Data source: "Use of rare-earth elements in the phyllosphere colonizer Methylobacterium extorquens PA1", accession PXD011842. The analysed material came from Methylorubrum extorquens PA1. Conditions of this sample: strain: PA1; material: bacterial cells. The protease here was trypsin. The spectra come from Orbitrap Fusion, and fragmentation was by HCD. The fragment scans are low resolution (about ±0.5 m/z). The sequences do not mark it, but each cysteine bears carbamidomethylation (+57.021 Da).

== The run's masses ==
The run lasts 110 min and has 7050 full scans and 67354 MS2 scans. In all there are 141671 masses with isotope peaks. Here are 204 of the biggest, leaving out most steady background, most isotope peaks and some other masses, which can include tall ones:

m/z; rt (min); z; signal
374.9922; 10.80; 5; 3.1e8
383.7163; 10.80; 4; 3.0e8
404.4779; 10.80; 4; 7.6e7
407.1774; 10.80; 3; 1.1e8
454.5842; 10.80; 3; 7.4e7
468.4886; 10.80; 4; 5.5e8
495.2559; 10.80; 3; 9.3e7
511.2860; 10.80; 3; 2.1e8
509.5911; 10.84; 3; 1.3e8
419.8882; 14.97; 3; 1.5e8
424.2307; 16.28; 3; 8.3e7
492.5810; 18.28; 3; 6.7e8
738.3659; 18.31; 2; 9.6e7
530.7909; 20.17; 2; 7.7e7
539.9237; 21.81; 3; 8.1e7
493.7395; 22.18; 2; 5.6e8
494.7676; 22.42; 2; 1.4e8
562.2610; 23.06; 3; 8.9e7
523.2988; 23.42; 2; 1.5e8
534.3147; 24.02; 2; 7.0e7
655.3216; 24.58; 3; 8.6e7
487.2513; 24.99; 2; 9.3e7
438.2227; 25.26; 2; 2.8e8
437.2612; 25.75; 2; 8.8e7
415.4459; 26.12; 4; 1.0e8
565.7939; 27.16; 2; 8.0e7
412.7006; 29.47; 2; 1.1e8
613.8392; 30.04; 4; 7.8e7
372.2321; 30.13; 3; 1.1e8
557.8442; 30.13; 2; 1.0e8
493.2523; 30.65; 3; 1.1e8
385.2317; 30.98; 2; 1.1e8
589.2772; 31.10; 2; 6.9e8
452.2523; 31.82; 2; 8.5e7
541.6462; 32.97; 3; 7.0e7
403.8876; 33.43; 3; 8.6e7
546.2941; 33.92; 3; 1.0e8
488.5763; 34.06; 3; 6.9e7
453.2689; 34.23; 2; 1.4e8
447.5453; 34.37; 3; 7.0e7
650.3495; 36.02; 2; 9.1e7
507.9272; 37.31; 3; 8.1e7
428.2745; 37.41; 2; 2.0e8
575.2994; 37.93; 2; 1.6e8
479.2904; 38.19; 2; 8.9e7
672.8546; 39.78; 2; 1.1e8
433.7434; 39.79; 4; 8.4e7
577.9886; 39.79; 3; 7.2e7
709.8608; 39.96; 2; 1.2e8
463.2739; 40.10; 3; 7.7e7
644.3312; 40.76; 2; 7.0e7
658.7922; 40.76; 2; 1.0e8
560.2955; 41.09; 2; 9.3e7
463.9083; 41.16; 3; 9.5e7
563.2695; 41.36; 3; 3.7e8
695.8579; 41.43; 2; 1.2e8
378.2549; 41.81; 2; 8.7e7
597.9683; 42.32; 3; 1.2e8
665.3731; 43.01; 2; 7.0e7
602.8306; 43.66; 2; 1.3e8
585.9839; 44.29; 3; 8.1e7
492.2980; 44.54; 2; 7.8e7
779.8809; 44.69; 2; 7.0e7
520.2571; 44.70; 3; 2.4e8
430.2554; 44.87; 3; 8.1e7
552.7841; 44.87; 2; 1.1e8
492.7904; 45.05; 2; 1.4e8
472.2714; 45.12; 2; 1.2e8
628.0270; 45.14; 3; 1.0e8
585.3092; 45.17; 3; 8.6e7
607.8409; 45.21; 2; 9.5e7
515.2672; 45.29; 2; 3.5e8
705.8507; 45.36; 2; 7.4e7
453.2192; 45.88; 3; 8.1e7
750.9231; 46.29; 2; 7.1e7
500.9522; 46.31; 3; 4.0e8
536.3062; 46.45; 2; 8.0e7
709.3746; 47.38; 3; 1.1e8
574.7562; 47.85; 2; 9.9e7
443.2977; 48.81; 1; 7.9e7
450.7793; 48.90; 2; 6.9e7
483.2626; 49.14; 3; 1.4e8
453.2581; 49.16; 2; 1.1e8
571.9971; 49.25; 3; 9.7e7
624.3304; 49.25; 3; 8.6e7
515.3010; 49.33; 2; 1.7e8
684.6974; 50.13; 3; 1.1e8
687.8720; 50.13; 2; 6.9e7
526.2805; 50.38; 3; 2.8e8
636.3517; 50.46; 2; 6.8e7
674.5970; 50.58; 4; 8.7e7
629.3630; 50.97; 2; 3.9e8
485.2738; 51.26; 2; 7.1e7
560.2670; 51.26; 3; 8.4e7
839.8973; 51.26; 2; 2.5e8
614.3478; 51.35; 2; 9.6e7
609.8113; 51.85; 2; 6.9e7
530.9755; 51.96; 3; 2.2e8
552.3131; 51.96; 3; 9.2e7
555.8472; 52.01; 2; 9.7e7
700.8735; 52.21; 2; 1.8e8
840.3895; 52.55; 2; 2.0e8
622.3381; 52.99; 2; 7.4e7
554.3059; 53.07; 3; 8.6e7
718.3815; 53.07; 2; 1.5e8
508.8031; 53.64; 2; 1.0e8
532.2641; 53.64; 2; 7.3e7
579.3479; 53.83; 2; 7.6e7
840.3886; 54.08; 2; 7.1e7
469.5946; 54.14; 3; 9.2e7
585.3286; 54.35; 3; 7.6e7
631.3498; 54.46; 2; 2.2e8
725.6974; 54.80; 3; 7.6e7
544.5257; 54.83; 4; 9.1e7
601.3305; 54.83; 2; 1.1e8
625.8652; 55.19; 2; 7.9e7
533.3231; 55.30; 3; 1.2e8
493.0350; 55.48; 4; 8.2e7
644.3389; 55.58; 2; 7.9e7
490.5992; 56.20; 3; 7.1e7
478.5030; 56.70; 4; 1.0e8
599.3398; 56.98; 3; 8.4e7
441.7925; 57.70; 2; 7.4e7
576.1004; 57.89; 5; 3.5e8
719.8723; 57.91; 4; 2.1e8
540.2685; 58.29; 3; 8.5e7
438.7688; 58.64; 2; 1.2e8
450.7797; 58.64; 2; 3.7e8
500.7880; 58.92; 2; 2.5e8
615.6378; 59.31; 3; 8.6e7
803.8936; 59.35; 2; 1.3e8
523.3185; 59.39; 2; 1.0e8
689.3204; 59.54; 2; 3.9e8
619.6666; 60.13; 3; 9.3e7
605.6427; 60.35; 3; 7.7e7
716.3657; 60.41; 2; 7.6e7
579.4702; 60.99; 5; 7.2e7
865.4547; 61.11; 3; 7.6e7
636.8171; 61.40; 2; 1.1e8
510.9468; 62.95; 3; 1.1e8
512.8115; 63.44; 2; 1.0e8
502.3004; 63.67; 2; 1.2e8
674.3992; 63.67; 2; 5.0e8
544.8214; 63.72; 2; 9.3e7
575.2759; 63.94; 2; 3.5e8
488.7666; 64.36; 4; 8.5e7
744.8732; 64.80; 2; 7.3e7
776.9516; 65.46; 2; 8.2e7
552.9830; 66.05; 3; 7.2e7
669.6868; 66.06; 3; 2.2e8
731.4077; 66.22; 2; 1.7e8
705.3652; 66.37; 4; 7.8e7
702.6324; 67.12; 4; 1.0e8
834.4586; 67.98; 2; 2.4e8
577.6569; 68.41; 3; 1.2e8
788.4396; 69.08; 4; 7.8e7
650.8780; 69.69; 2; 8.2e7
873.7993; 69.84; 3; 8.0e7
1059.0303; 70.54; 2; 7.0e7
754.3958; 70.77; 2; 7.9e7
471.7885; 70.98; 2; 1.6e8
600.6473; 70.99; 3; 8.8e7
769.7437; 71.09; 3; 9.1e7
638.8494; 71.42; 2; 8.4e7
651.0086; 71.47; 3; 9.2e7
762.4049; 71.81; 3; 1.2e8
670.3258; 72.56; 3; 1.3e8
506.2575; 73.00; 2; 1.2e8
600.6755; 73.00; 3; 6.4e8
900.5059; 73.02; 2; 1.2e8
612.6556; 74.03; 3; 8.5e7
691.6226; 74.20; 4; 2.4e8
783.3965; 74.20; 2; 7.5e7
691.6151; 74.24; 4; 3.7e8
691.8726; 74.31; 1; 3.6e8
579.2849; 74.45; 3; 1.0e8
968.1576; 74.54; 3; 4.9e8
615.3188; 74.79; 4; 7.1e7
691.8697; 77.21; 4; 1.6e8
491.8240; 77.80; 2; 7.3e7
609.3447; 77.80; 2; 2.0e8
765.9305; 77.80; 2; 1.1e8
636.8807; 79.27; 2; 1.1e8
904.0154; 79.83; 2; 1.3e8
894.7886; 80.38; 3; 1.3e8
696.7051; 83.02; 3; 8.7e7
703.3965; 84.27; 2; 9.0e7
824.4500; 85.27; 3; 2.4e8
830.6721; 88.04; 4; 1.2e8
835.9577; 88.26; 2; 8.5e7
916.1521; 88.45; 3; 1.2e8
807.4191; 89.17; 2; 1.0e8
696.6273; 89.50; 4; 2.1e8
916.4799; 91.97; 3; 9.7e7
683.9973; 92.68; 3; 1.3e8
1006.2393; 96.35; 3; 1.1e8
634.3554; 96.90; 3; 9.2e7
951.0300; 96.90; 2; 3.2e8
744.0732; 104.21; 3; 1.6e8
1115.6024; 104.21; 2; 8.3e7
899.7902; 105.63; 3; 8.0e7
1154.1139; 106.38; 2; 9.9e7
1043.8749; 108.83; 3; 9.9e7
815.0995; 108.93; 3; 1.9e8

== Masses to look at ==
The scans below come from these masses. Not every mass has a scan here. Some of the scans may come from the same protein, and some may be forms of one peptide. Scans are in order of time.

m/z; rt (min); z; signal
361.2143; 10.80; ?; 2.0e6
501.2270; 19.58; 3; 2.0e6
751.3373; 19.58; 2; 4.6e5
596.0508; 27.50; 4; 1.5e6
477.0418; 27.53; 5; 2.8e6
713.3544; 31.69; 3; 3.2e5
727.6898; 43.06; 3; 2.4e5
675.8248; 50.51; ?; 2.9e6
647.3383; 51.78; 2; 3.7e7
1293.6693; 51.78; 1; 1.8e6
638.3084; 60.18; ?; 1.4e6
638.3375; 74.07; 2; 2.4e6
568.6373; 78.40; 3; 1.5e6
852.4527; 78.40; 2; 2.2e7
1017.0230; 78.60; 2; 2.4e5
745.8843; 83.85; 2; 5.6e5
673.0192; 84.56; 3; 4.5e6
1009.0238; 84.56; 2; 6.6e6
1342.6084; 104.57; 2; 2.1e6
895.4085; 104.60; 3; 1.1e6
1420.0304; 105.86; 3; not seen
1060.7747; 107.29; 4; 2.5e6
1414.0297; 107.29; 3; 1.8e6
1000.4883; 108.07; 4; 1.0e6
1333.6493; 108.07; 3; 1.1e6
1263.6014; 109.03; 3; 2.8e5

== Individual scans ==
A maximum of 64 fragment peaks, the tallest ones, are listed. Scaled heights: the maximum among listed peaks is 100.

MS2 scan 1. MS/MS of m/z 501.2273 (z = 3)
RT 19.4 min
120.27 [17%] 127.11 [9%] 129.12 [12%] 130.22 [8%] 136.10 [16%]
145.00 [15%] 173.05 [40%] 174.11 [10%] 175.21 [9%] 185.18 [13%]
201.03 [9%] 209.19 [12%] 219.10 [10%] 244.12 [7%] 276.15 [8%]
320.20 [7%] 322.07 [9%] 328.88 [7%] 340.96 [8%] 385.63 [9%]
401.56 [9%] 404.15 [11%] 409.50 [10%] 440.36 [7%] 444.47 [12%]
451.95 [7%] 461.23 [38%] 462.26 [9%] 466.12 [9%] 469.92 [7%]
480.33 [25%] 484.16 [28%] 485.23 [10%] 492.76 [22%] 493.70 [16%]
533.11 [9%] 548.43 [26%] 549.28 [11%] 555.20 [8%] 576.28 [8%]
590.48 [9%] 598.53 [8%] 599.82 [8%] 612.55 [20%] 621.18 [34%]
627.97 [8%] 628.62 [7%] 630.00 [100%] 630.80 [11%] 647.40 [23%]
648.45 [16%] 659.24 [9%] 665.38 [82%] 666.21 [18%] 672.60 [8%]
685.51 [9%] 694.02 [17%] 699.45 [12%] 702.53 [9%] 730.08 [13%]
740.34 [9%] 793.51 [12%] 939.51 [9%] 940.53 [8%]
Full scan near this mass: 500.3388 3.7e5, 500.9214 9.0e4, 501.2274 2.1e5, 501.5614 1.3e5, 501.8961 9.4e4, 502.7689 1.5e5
Call: DGAYRYEGEGQTR, probability 99%
Source protein: Enolase (eno, A9W6G9, Methylorubrum extorquens)
Marked peaks:
630.00: y10++
665.38: y11++
173.05: b2
461.23: y4
548.43: y9++
647.40: y6
694.02: y12++
136.10: imm(Y)
145.00: a2
404.15: y3
939.51: y8
590.48: y5
462.26: y4 iso1
276.15: y2
244.12: b3

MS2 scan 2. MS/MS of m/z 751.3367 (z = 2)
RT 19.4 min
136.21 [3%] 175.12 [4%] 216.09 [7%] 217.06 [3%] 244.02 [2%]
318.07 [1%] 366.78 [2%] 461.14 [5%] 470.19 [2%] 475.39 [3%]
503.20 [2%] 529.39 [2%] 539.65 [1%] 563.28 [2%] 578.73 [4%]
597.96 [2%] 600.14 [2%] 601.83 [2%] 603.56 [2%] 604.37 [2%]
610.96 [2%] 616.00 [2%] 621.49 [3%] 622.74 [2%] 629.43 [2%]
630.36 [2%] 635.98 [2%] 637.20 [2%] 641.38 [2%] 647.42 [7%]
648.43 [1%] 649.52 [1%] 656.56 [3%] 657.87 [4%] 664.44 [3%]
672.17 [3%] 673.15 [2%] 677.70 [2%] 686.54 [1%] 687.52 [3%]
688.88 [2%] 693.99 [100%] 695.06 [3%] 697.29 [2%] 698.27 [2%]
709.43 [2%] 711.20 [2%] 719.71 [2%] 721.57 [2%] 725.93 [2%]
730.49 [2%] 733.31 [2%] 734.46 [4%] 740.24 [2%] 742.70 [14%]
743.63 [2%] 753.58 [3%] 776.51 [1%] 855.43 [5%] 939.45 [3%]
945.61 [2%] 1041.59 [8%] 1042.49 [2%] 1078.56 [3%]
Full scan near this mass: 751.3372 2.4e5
The same neutral mass as scan 1, at another charge and at about the same time. The peaks in common include that scan's b3, y6, y8 and y12++.
Call: DGAYRYEGEGQTR, probability 99%
Source protein: Enolase (eno, A9W6G9, Methylorubrum extorquens)
Marked peaks:
693.99: y12++
742.70: prec-H2O++
1041.59: b9
216.09: a3
647.42: y6
855.43: b7
175.12: y1
939.45: y8
1078.56: y9-NH3
136.21: imm(Y)
563.28: b5
244.02: b3
1042.49: b9 iso1
648.43: y6 iso1

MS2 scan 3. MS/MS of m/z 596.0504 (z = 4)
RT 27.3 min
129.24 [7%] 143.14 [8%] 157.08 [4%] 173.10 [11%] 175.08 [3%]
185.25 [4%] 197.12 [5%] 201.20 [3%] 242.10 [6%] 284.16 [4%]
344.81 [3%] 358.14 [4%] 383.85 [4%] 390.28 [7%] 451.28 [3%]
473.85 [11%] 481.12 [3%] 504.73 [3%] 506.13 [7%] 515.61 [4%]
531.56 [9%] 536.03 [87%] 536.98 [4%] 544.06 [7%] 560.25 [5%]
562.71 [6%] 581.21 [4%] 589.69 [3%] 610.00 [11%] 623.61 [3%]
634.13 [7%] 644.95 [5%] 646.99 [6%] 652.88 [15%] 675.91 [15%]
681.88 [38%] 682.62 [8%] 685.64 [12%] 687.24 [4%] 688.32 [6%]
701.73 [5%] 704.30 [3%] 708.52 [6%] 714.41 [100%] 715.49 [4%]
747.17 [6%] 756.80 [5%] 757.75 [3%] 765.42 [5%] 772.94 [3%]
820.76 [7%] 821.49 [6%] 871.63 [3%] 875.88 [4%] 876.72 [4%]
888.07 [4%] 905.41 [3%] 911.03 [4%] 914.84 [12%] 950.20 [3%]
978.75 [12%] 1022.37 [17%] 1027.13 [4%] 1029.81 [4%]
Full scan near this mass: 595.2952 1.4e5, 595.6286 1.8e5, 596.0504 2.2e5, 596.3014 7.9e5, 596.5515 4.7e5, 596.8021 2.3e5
Call: AAVPSGASTGAHEAVELRDGDKSR, probability 99%
Source protein: Enolase (eno, A9W6G9, Methylorubrum extorquens)
Marked peaks:
714.41: y21+++ or a9
681.88: y20+++
1022.37: y20++
652.88: y19+++
675.91: y20-H2O+++
914.84: y17++
978.75: y19++
473.85: y8++
610.00: y17+++
143.14: b2
390.28: y3
242.10: b3
950.20: y18++
175.08: y1

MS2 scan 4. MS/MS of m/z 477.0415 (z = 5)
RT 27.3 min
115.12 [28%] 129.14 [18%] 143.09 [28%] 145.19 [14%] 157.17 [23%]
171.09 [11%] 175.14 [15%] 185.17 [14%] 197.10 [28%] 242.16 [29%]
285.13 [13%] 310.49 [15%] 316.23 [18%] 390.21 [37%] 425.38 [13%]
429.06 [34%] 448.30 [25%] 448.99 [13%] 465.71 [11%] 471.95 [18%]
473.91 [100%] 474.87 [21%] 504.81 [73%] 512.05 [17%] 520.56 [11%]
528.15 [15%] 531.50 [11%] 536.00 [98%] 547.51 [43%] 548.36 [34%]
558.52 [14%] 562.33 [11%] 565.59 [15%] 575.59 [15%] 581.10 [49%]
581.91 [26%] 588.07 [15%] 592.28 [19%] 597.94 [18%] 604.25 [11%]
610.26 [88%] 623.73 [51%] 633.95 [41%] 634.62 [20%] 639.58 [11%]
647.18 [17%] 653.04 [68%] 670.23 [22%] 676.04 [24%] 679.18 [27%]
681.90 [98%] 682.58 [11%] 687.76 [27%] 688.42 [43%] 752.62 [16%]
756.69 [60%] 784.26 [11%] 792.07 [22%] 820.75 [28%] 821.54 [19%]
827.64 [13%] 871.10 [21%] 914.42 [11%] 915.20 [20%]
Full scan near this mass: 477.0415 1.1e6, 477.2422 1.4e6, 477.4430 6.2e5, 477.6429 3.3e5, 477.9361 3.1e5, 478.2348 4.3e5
Same neutral mass as scan 3, at another charge and at about the same time. Shared peaks include scan 3's b2, b3, y1, y3, y17++, y17+++, y19+++ and y20+++.
Call: AAVPSGASTGAHEAVELRDGDKSR, probability 99%
Source protein: Enolase (eno, A9W6G9, Methylorubrum extorquens)
Marked peaks:
681.90: y20+++
610.26: y17+++
653.04: y19+++
756.69: y13++
581.10: y16+++
547.51: y15+++
633.95: y18+++
390.21: y3
242.16: b3
820.75: y15++
143.09: b2
115.12: a2
687.76: y12++
157.17: y1-H2O
792.07: y14++
871.10: y16++
175.14: y1
914.42: y17++
562.33: y5

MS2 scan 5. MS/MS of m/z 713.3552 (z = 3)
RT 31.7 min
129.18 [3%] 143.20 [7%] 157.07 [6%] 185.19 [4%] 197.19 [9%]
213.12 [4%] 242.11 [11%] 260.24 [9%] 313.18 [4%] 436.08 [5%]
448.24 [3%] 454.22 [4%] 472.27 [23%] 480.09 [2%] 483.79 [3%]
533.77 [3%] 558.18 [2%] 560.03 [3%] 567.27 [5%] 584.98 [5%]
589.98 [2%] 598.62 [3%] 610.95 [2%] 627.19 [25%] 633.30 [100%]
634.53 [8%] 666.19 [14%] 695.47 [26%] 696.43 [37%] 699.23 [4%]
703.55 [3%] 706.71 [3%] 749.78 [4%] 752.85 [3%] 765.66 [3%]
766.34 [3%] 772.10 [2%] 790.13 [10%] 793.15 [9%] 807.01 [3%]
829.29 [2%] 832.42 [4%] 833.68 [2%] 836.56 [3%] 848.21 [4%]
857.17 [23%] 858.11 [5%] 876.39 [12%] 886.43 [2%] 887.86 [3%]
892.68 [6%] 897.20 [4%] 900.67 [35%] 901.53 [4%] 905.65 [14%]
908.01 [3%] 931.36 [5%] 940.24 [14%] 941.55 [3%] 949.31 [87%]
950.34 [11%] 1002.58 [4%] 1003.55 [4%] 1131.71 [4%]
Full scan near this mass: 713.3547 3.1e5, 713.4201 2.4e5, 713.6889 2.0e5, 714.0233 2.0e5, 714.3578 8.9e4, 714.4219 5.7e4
Against scan 4, this peptide measures about 243.13 Da lighter. Shared peaks include that scan's b2 and b3. Moved by the same mass, divided by the ion's charge: scan 4's y17++ to 793.15 (y15++ here).
Call: AAVPSGASTGAHEAVELRDGDK, probability 99%
Source protein: Enolase (eno, A9W6G9, Methylorubrum extorquens)
Marked peaks:
633.30: y19+++
949.31: y19++
900.67: y18++
627.19: y19-H2O+++
857.17: y17++
940.24: y19-H2O++ or y19-NH3++
666.19: y20+++
242.11: b3
793.15: y15++
143.20: b2
931.36: y8
1002.58: y9
1131.71: y10
832.42: y7

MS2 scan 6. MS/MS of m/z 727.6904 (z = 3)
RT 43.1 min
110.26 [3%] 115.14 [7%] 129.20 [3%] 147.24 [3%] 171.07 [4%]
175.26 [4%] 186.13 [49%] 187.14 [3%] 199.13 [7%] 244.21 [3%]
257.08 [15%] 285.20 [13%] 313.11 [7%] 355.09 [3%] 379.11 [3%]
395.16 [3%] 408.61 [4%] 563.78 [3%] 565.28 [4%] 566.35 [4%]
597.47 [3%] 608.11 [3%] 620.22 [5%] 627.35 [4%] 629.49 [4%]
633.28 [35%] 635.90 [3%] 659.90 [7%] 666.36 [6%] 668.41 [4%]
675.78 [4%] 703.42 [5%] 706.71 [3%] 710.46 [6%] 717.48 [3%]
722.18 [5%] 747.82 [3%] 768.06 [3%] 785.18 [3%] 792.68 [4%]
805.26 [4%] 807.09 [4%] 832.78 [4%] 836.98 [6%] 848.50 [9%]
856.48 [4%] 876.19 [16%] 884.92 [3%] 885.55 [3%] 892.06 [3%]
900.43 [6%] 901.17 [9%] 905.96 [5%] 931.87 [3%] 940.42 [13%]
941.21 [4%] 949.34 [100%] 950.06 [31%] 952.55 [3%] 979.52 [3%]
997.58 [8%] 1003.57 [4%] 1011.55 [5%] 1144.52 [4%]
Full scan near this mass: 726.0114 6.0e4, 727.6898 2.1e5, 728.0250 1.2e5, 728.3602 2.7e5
Relative to scan 5, the neutral mass is about 43.01 Da heavier. The peaks in common include that scan's y18++, y19++ and y19+++. Shifted by that mass: that scan's b2 to 186.13, b3 to 285.20.
Call: [Carbamyl]-AAVPSGASTGAHEAVELRDGDK, probability 90%
Source protein: Enolase (eno, A9W6G9, Methylorubrum extorquens)
Marked peaks:
949.34: y19++
186.13: b2
633.28: y19+++
257.08: a3
285.20: b3
940.42: y19-H2O++ or y19-NH3++
115.14: b1
900.43: y18++
703.42: y6
597.47: b7
244.21: y2-H2O
110.26: imm(H)
147.24: y1

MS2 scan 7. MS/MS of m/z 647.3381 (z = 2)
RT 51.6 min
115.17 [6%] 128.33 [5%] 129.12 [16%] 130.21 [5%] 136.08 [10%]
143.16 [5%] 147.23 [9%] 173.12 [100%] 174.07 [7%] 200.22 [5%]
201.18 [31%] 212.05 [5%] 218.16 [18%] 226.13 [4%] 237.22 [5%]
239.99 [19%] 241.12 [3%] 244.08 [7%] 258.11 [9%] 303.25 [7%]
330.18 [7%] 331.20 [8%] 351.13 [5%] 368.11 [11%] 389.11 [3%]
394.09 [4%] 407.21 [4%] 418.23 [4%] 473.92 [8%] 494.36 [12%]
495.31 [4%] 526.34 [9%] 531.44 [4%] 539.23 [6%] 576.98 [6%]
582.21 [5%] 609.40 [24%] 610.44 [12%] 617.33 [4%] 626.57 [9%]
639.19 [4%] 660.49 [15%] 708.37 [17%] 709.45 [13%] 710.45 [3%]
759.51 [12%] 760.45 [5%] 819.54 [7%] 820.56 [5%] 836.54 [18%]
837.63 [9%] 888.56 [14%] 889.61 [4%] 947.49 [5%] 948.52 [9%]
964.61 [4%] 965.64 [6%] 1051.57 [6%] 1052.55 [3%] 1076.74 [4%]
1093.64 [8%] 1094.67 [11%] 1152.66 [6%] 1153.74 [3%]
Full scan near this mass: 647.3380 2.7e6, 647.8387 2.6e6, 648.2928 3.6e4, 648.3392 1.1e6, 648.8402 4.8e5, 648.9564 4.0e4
Call: SIEQQVDYLAK, probability 99%
Source protein: Enolase (eno, A9W6G9, Methylorubrum extorquens)
Marked peaks:
173.12: a2
201.18: b2
609.40: y5
836.54: y7
218.16: y2
708.37: y6
129.12: y1-H2O
494.36: y4
610.44: y5 iso1
136.08: imm(Y)
147.23: y1
837.63: y7 iso1
1093.64: y9
331.20: y3
819.54: y7-NH3
330.18: b3
820.56: y7-NH3 iso1
947.49: y8-NH3
200.22: y2-H2O
495.31: y4 iso1
964.61: y8

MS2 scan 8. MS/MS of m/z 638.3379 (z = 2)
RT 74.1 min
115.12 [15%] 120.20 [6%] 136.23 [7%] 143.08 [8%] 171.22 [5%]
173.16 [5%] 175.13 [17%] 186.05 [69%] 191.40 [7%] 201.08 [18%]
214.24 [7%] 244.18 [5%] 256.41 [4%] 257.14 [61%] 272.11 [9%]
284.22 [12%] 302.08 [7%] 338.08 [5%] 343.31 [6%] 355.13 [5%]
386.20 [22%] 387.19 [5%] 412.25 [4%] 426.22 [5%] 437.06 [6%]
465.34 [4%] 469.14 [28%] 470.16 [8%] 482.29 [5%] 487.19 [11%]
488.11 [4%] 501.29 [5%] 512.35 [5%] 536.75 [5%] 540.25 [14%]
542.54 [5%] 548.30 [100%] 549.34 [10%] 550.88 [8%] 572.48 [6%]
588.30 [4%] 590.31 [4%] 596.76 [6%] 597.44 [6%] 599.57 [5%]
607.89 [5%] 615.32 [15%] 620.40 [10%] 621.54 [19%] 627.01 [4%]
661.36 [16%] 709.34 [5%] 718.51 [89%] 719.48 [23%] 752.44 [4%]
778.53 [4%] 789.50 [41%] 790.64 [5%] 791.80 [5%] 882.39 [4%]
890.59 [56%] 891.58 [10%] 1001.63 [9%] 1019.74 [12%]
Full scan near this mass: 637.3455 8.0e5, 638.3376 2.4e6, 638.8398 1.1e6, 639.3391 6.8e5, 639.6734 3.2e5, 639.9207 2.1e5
Call: [Carbamyl]-AAAETAGLPLYR, probability 90%
Source protein: Enolase (eno, A9W6G9, Methylorubrum extorquens)
Marked peaks:
548.30: y4
718.51: y6
186.05: b2
257.14: b3
890.59: y8
789.50: y7
469.14: b5-H2O
719.48: y6 iso1
386.20: b4
175.13: y1
661.36: y5
115.12: b1
615.32: b7
540.25: b6-H2O
1019.74: y9
487.19: b5
891.58: y8 iso1
549.34: y4 iso1
1001.63: y9-H2O
470.16: b5-H2O iso1
136.23: imm(Y)
597.44: b7-H2O
790.64: y7 iso1
387.19: b4 iso1
338.08: y2
488.11: b5 iso1

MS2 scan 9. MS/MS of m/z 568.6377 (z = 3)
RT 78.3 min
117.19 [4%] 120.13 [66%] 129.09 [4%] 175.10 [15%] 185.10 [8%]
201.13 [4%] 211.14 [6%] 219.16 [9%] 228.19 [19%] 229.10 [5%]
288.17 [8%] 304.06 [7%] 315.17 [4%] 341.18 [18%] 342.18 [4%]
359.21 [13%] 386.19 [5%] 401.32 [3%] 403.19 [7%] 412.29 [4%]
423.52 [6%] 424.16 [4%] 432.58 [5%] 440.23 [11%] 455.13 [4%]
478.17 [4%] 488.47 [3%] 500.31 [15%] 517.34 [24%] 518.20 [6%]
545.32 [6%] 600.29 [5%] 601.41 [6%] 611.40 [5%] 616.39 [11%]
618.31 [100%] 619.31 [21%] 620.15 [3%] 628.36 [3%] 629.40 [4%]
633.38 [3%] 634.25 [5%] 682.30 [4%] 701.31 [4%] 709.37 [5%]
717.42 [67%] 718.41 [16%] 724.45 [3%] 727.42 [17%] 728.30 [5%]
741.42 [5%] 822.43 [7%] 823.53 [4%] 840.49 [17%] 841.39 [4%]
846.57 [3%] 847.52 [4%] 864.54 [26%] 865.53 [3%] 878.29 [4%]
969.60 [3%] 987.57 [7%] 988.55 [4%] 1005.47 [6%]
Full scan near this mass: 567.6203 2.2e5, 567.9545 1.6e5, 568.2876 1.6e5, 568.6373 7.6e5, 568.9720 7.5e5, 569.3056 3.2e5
Call: VQLVGDDLFVTNVER, probability 99%
Source protein: Enolase (eno, A9W6G9, Methylorubrum extorquens)
Marked peaks:
618.31: y5
717.42: y6
120.13: imm(F)
864.54: y7
517.34: y4
619.31: y5 iso1
228.19: b2
341.18: b3
727.42: b7
840.49: b8
718.41: y6 iso1
175.10: y1
500.31: y4-NH3
359.21: y6++
440.23: b4
822.43: b8-H2O
403.19: y3
987.57: b9
211.14: b2-NH3
518.20: y4 iso1
728.30: b7 iso1
386.19: y3-NH3
709.37: b7-H2O
823.53: b8-H2O iso1
841.39: b8 iso1
988.55: b9 iso1
865.53: y7 iso1

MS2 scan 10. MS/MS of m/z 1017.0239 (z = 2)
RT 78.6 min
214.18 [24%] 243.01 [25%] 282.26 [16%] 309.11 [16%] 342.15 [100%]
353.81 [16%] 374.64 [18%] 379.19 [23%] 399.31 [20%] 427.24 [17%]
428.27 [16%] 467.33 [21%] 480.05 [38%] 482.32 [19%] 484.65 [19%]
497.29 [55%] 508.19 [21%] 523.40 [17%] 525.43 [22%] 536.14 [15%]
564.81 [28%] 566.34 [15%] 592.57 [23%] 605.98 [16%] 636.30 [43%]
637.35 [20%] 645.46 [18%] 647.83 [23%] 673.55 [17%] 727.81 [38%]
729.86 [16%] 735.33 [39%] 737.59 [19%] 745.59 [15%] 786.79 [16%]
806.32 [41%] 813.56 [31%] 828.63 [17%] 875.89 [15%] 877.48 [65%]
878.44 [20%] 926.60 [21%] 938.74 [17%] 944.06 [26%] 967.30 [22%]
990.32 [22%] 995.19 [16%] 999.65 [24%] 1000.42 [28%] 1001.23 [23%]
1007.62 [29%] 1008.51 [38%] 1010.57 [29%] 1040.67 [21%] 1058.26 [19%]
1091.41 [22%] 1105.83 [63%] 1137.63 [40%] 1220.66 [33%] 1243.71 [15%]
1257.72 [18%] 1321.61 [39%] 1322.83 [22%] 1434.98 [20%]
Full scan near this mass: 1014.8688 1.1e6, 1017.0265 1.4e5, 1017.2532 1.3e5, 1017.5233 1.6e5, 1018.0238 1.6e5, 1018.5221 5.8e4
Call: VNQIGSLTETLAAVDM[Oxidation]AQR, probability 99%
Source protein: Enolase (eno, A9W6G9, Methylorubrum extorquens)
Marked peaks:
342.15: b3
877.48: y8
636.30: y5
806.32: y7
1321.61: y12
735.33: y6
1008.51: prec-H2O++
1220.66: y11
813.56: b8
214.18: b2
637.35: y5 iso1
878.44: y8 iso1
427.24: a4

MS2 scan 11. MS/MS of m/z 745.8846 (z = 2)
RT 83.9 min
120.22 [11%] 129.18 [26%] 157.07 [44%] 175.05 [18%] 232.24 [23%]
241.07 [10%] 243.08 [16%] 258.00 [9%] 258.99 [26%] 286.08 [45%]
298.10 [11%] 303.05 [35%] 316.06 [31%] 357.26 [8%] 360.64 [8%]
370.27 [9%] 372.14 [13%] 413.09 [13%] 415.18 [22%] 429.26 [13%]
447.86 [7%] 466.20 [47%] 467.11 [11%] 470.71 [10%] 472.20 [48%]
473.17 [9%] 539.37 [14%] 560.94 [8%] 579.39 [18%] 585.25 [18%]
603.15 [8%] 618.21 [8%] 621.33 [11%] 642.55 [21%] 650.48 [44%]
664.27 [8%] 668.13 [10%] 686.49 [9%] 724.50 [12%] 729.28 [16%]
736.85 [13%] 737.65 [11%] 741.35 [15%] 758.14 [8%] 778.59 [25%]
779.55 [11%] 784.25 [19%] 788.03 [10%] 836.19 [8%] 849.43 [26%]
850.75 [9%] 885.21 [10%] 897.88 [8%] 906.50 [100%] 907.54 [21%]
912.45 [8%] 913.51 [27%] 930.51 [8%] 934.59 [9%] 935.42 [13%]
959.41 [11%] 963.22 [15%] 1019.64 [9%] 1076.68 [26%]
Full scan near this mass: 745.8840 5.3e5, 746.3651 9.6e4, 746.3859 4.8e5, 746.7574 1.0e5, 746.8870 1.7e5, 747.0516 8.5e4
Call: [Carbamyl]-IEEGLGAQALYAGR, probability 90%
Source protein: Enolase (eno, A9W6G9, Methylorubrum extorquens)
Marked peaks:
906.50: y9
472.20: b4
466.20: y4
286.08: b2
650.48: y6
157.07: b1
303.05: y3
1076.68: y11
129.18: a1
849.43: y8
778.59: y7
232.24: y2
415.18: b3
907.54: y9 iso1
642.55: b6
175.05: y1
585.25: b5
579.39: y5
736.85: prec-H2O++
467.11: y4 iso1
779.55: y7 iso1
668.13: y13++
258.00: a2
473.17: b4 iso1
1019.64: y10
912.45: b9

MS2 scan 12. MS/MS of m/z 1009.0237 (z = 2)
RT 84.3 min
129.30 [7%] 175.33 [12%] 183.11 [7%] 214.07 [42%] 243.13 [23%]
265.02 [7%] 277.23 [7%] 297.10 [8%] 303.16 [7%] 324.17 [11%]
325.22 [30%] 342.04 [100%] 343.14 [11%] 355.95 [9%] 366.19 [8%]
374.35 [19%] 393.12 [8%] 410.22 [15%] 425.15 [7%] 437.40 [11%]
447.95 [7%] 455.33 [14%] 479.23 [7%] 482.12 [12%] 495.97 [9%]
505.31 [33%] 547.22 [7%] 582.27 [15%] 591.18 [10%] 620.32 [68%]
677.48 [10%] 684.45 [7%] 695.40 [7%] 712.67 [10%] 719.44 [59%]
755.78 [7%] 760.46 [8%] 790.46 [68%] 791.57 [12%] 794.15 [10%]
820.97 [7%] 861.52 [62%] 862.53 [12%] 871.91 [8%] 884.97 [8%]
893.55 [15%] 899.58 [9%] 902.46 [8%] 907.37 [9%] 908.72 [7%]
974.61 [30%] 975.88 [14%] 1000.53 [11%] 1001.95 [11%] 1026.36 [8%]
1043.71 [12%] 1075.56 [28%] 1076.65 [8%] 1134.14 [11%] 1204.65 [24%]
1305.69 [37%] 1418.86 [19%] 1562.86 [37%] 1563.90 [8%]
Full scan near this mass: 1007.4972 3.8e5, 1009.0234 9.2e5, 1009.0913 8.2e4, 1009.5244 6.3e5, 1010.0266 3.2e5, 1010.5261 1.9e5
Relative to scan 10, the neutral mass is about 16.00 Da lighter. The peaks in common include scan 10's b2. Moved by the same mass: that scan's y5 to 620.32, y6 to 719.44, y7 to 790.46, y8 to 861.52, y11 to 1204.65.
Call: VNQIGSLTETLAAVDMAQR, probability 99%
Source protein: Enolase (eno, A9W6G9, Methylorubrum extorquens)
Marked peaks:
620.32: y5
790.46: y7
861.52: y8
719.44: y6
214.07: b2
1305.69: y12
1562.86: y15
505.31: y4
974.61: y9
325.22: b3-NH3
1075.56: y10
1204.65: y11
1418.86: y13
374.35: y3
893.55: y17-H2O++
582.27: b6-NH3
455.33: b4
791.57: y7 iso1
862.53: y8 iso1
175.33: y1
1043.71: b10
324.17: b3-H2O
437.40: b4-H2O
1076.65: y10 iso1
902.46: y17++
1563.90: y15 iso1
684.45: a7
695.40: b7-NH3
303.16: y2

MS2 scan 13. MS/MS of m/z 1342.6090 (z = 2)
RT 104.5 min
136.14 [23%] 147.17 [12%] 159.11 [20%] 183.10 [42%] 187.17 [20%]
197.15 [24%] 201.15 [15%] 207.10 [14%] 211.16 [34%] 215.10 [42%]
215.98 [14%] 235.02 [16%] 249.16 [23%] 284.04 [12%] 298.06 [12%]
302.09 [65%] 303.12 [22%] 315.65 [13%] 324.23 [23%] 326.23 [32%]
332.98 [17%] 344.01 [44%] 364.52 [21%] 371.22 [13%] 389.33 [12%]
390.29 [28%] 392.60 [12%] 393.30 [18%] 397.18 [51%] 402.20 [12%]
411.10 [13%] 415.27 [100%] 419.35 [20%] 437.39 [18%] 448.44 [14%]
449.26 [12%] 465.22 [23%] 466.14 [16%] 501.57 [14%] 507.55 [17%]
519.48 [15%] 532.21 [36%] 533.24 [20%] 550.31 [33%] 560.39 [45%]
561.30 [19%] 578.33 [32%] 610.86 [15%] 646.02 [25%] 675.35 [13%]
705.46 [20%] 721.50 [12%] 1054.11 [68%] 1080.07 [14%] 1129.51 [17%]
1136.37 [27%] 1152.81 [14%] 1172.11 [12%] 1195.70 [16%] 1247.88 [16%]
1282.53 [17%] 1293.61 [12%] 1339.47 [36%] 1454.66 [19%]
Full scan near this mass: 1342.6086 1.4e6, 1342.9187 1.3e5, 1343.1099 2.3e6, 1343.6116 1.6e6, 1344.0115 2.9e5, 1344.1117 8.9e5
Call: LTEAYPILSIEDGMSEDDWEGWK, probability 99%
Source protein: Enolase (eno, A9W6G9, Methylorubrum extorquens)
Marked peaks:
415.27: b4
1054.11: y18++
397.18: b4-H2O
560.39: b5-H2O
344.01: b3
215.10: b2
1339.47: y11
550.31: a5
578.33: b5
326.23: b3-H2O
390.29: y3
197.15: b2-H2O
136.14: imm(Y)
705.46: y5
187.17: a2
159.11: imm(W)
1454.66: y12
561.30: b5-H2O iso1
1282.53: y10
519.48: y4
675.35: b6
147.17: y1

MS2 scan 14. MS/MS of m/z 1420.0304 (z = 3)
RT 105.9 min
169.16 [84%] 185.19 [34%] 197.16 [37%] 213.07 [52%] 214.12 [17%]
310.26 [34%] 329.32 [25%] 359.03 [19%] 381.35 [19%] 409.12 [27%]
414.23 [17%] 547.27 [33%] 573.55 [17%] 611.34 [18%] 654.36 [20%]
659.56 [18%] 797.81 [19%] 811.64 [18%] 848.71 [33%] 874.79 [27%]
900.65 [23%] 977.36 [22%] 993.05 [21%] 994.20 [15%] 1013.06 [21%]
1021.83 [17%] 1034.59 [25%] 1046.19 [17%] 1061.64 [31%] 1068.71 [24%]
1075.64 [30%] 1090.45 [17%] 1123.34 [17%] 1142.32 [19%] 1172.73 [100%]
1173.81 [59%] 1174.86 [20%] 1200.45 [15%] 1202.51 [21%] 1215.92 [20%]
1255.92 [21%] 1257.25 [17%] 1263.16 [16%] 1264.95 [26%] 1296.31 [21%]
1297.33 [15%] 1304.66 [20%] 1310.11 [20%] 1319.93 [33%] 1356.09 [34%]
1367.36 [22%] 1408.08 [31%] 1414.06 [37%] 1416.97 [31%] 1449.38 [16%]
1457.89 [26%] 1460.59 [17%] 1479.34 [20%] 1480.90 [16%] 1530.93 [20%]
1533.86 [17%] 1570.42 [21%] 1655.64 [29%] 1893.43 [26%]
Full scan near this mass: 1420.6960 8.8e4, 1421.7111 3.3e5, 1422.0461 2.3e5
Call: VLPVPMM[Oxidation]NIVNGGAHADNPIDFQEFMVMPVGATSLSDAVR via the M+2 peak, probability 25%; or VLPVPMMNIVNGGAHADNPIDFQEFMVM[Oxidation]PVGATSLSDAVR via the M+2 peak, probability 15%; or VLPVPM[Oxidation]MNIVNGGAHADNPIDFQEFMVMPVGATSLSDAVR via the M+2 peak, probability 15%; or another sequence or form, probability 45%
The site of the modification is ambiguous.
Source protein: Enolase (eno, A9W6G9, Methylorubrum extorquens), if the peptide is right
Marked peaks under the best match:
1172.73: y12
1173.81: y12 iso1
213.07: b2
1356.09: y25++
310.26: b3
185.19: a2
1319.93: y24++
848.71: y8
547.27: y5
1075.64: y11
1479.34: y28-H2O++
381.35: a4
1533.86: y15

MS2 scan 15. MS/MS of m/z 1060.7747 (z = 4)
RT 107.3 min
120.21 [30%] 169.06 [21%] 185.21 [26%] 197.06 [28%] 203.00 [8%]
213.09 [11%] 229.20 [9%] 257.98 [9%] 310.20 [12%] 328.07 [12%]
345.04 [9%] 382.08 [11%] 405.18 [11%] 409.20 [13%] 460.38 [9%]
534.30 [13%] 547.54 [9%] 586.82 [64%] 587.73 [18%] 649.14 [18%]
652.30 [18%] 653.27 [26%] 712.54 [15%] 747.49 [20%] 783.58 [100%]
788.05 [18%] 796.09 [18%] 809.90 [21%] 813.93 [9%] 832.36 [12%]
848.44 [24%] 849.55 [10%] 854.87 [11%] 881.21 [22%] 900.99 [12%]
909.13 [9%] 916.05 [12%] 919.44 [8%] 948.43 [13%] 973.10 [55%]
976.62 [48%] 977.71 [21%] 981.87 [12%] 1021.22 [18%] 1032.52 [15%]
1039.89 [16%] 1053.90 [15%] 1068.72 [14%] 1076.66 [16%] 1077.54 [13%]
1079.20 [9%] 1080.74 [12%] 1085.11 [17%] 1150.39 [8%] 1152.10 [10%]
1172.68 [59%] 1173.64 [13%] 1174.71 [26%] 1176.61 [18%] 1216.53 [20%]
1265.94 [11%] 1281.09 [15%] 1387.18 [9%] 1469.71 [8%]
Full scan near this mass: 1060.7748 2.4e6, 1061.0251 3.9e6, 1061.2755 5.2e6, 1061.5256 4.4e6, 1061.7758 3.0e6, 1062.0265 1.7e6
Call: VLPVPMMNIVNGGAHADNPIDFQEFMVMPVGATSLSDAVR, probability 90%
Source protein: Enolase (eno, A9W6G9, Methylorubrum extorquens)
Marked peaks:
586.82: y12++
1172.68: y12
976.62: y10
120.21: imm(F)
185.21: a2
848.44: y8
977.71: y10 iso1
747.49: y7
1216.53: b23++
1021.22: b20++
1281.09: b24++
1173.64: y12 iso1
409.20: b4
916.05: b18++
310.20: b3
213.09: b2
849.55: y8 iso1
1152.10: b22++
547.54: y5
460.38: y4
345.04: y3
919.44: y9

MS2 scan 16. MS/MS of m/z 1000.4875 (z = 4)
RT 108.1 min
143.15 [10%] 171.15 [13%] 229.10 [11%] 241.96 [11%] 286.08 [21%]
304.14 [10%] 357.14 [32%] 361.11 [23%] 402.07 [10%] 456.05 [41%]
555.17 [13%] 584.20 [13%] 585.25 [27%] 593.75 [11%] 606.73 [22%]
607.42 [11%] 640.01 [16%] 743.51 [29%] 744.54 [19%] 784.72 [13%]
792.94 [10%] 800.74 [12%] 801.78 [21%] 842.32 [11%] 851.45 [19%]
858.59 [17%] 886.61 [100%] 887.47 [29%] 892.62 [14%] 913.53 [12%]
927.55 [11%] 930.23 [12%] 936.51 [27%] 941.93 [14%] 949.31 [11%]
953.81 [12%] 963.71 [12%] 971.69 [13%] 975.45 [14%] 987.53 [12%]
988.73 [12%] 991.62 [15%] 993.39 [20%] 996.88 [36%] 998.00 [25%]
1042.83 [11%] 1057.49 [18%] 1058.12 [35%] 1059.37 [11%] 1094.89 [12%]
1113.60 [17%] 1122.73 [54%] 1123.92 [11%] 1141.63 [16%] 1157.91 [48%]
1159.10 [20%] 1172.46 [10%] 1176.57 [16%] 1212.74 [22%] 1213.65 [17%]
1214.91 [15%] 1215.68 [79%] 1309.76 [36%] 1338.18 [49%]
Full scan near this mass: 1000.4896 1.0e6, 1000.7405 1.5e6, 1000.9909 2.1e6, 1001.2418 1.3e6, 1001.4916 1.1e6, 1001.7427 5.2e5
Call: AVDAVQSEILDAIGGMDAEDQVAVDEAMIALDGTPNKAR, probability 99%
Source protein: Enolase (eno, A9W6G9, Methylorubrum extorquens)
Marked peaks:
886.61: y17++
1157.91: y22++
456.05: b5
357.14: b4
743.51: y7
585.25: y5
1212.74: b12
286.08: b3
1057.49: y20++
1213.65: b12 iso1
858.59: y8
1141.63: b11
1214.91: y23++ or y35+++
971.69: y9
584.20: b6
171.15: b2
913.53: b9
143.15: a2

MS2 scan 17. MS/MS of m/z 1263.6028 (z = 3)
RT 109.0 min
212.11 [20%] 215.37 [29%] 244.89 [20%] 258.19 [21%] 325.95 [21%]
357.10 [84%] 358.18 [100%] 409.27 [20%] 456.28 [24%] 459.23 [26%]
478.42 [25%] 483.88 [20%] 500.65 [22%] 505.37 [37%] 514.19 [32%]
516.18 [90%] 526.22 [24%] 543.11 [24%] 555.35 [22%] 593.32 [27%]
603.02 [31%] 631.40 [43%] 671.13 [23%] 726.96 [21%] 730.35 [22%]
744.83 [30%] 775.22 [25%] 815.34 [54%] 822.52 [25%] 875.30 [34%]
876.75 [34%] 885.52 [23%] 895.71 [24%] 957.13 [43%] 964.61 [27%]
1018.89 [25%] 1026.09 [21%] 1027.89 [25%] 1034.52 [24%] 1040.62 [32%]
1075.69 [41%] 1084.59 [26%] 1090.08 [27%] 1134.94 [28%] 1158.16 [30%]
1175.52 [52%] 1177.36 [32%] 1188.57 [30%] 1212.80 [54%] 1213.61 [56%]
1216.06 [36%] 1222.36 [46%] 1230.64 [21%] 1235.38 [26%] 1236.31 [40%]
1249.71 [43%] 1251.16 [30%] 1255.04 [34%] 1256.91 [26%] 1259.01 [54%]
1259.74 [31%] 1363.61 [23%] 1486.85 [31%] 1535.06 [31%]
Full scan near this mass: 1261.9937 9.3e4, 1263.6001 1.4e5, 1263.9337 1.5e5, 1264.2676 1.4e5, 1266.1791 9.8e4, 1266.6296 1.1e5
Call: AVDAVQSEILDAIGGM[Oxidation]DAEDQVAVDEAMIALDGTPNK via the M+1 peak, probability 45%; or AVDAVQSEILDAIGGMDAEDQVAVDEAM[Oxidation]IALDGTPNK via the M+1 peak, probability 45%
The site of the modification is ambiguous.
Source protein: Enolase (eno, A9W6G9, Methylorubrum extorquens)
Marked peaks under the best match:
358.18: y3
516.18: y5
357.10: b4
815.34: y8
1212.80: b12
1175.52: y22++
631.40: y6
1259.74: y12
1158.16: b23++
459.23: y4
822.52: y16++
456.28: b5
671.13: b7
885.52: a9
258.19: a3

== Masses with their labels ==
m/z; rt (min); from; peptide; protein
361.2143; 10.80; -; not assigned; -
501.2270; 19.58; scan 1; DGAYRYEGEGQTR; eno
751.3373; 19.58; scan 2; DGAYRYEGEGQTR; eno
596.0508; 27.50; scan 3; AAVPSGASTGAHEAVELRDGDKSR; eno
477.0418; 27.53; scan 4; AAVPSGASTGAHEAVELRDGDKSR; eno
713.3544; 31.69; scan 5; AAVPSGASTGAHEAVELRDGDK; eno
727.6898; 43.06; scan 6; [Carbamyl]-AAVPSGASTGAHEAVELRDGDK; eno
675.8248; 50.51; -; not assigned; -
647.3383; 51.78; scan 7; SIEQQVDYLAK; eno
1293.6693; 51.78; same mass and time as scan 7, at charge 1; SIEQQVDYLAK; eno
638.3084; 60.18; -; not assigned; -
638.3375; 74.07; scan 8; [Carbamyl]-AAAETAGLPLYR; eno
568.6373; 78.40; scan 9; VQLVGDDLFVTNVER; eno
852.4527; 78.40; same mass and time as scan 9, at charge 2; VQLVGDDLFVTNVER; eno
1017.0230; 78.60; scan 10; VNQIGSLTETLAAVDM[Oxidation]AQR; eno
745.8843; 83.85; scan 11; [Carbamyl]-IEEGLGAQALYAGR; eno
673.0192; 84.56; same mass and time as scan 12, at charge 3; VNQIGSLTETLAAVDMAQR; eno
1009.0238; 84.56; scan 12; VNQIGSLTETLAAVDMAQR; eno
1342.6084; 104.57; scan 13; LTEAYPILSIEDGMSEDDWEGWK; eno
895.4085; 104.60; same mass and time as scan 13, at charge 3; LTEAYPILSIEDGMSEDDWEGWK; eno
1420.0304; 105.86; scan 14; VLPVPMM[Oxidation]NIVNGGAHADNPIDFQEFMVMPVGATSLSDAVR via the M+2 peak (only a guess); eno, if the peptide is right
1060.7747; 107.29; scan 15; VLPVPMMNIVNGGAHADNPIDFQEFMVMPVGATSLSDAVR; eno
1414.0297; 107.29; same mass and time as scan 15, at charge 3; VLPVPMMNIVNGGAHADNPIDFQEFMVMPVGATSLSDAVR; eno
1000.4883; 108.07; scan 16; AVDAVQSEILDAIGGMDAEDQVAVDEAMIALDGTPNKAR; eno
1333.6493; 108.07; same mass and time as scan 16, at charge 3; AVDAVQSEILDAIGGMDAEDQVAVDEAMIALDGTPNKAR; eno
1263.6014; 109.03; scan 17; AVDAVQSEILDAIGGM[Oxidation]DAEDQVAVDEAMIALDGTPNK via the M+1 peak (site uncertain); eno

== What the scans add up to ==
- Scans 1, 2, 3, 4, 5, 6, 7, 8, 9, 10, 11, 12, 13, 15, 16 and 17: 12 peptides of Enolase (eno, A9W6G9, Methylorubrum extorquens). These scans cover residues 35-58, 67-105, 121-132, 141-180, 251-297, 307-321, 338-356 and 407-420 of its 429 residues. Scan 14 may belong here too.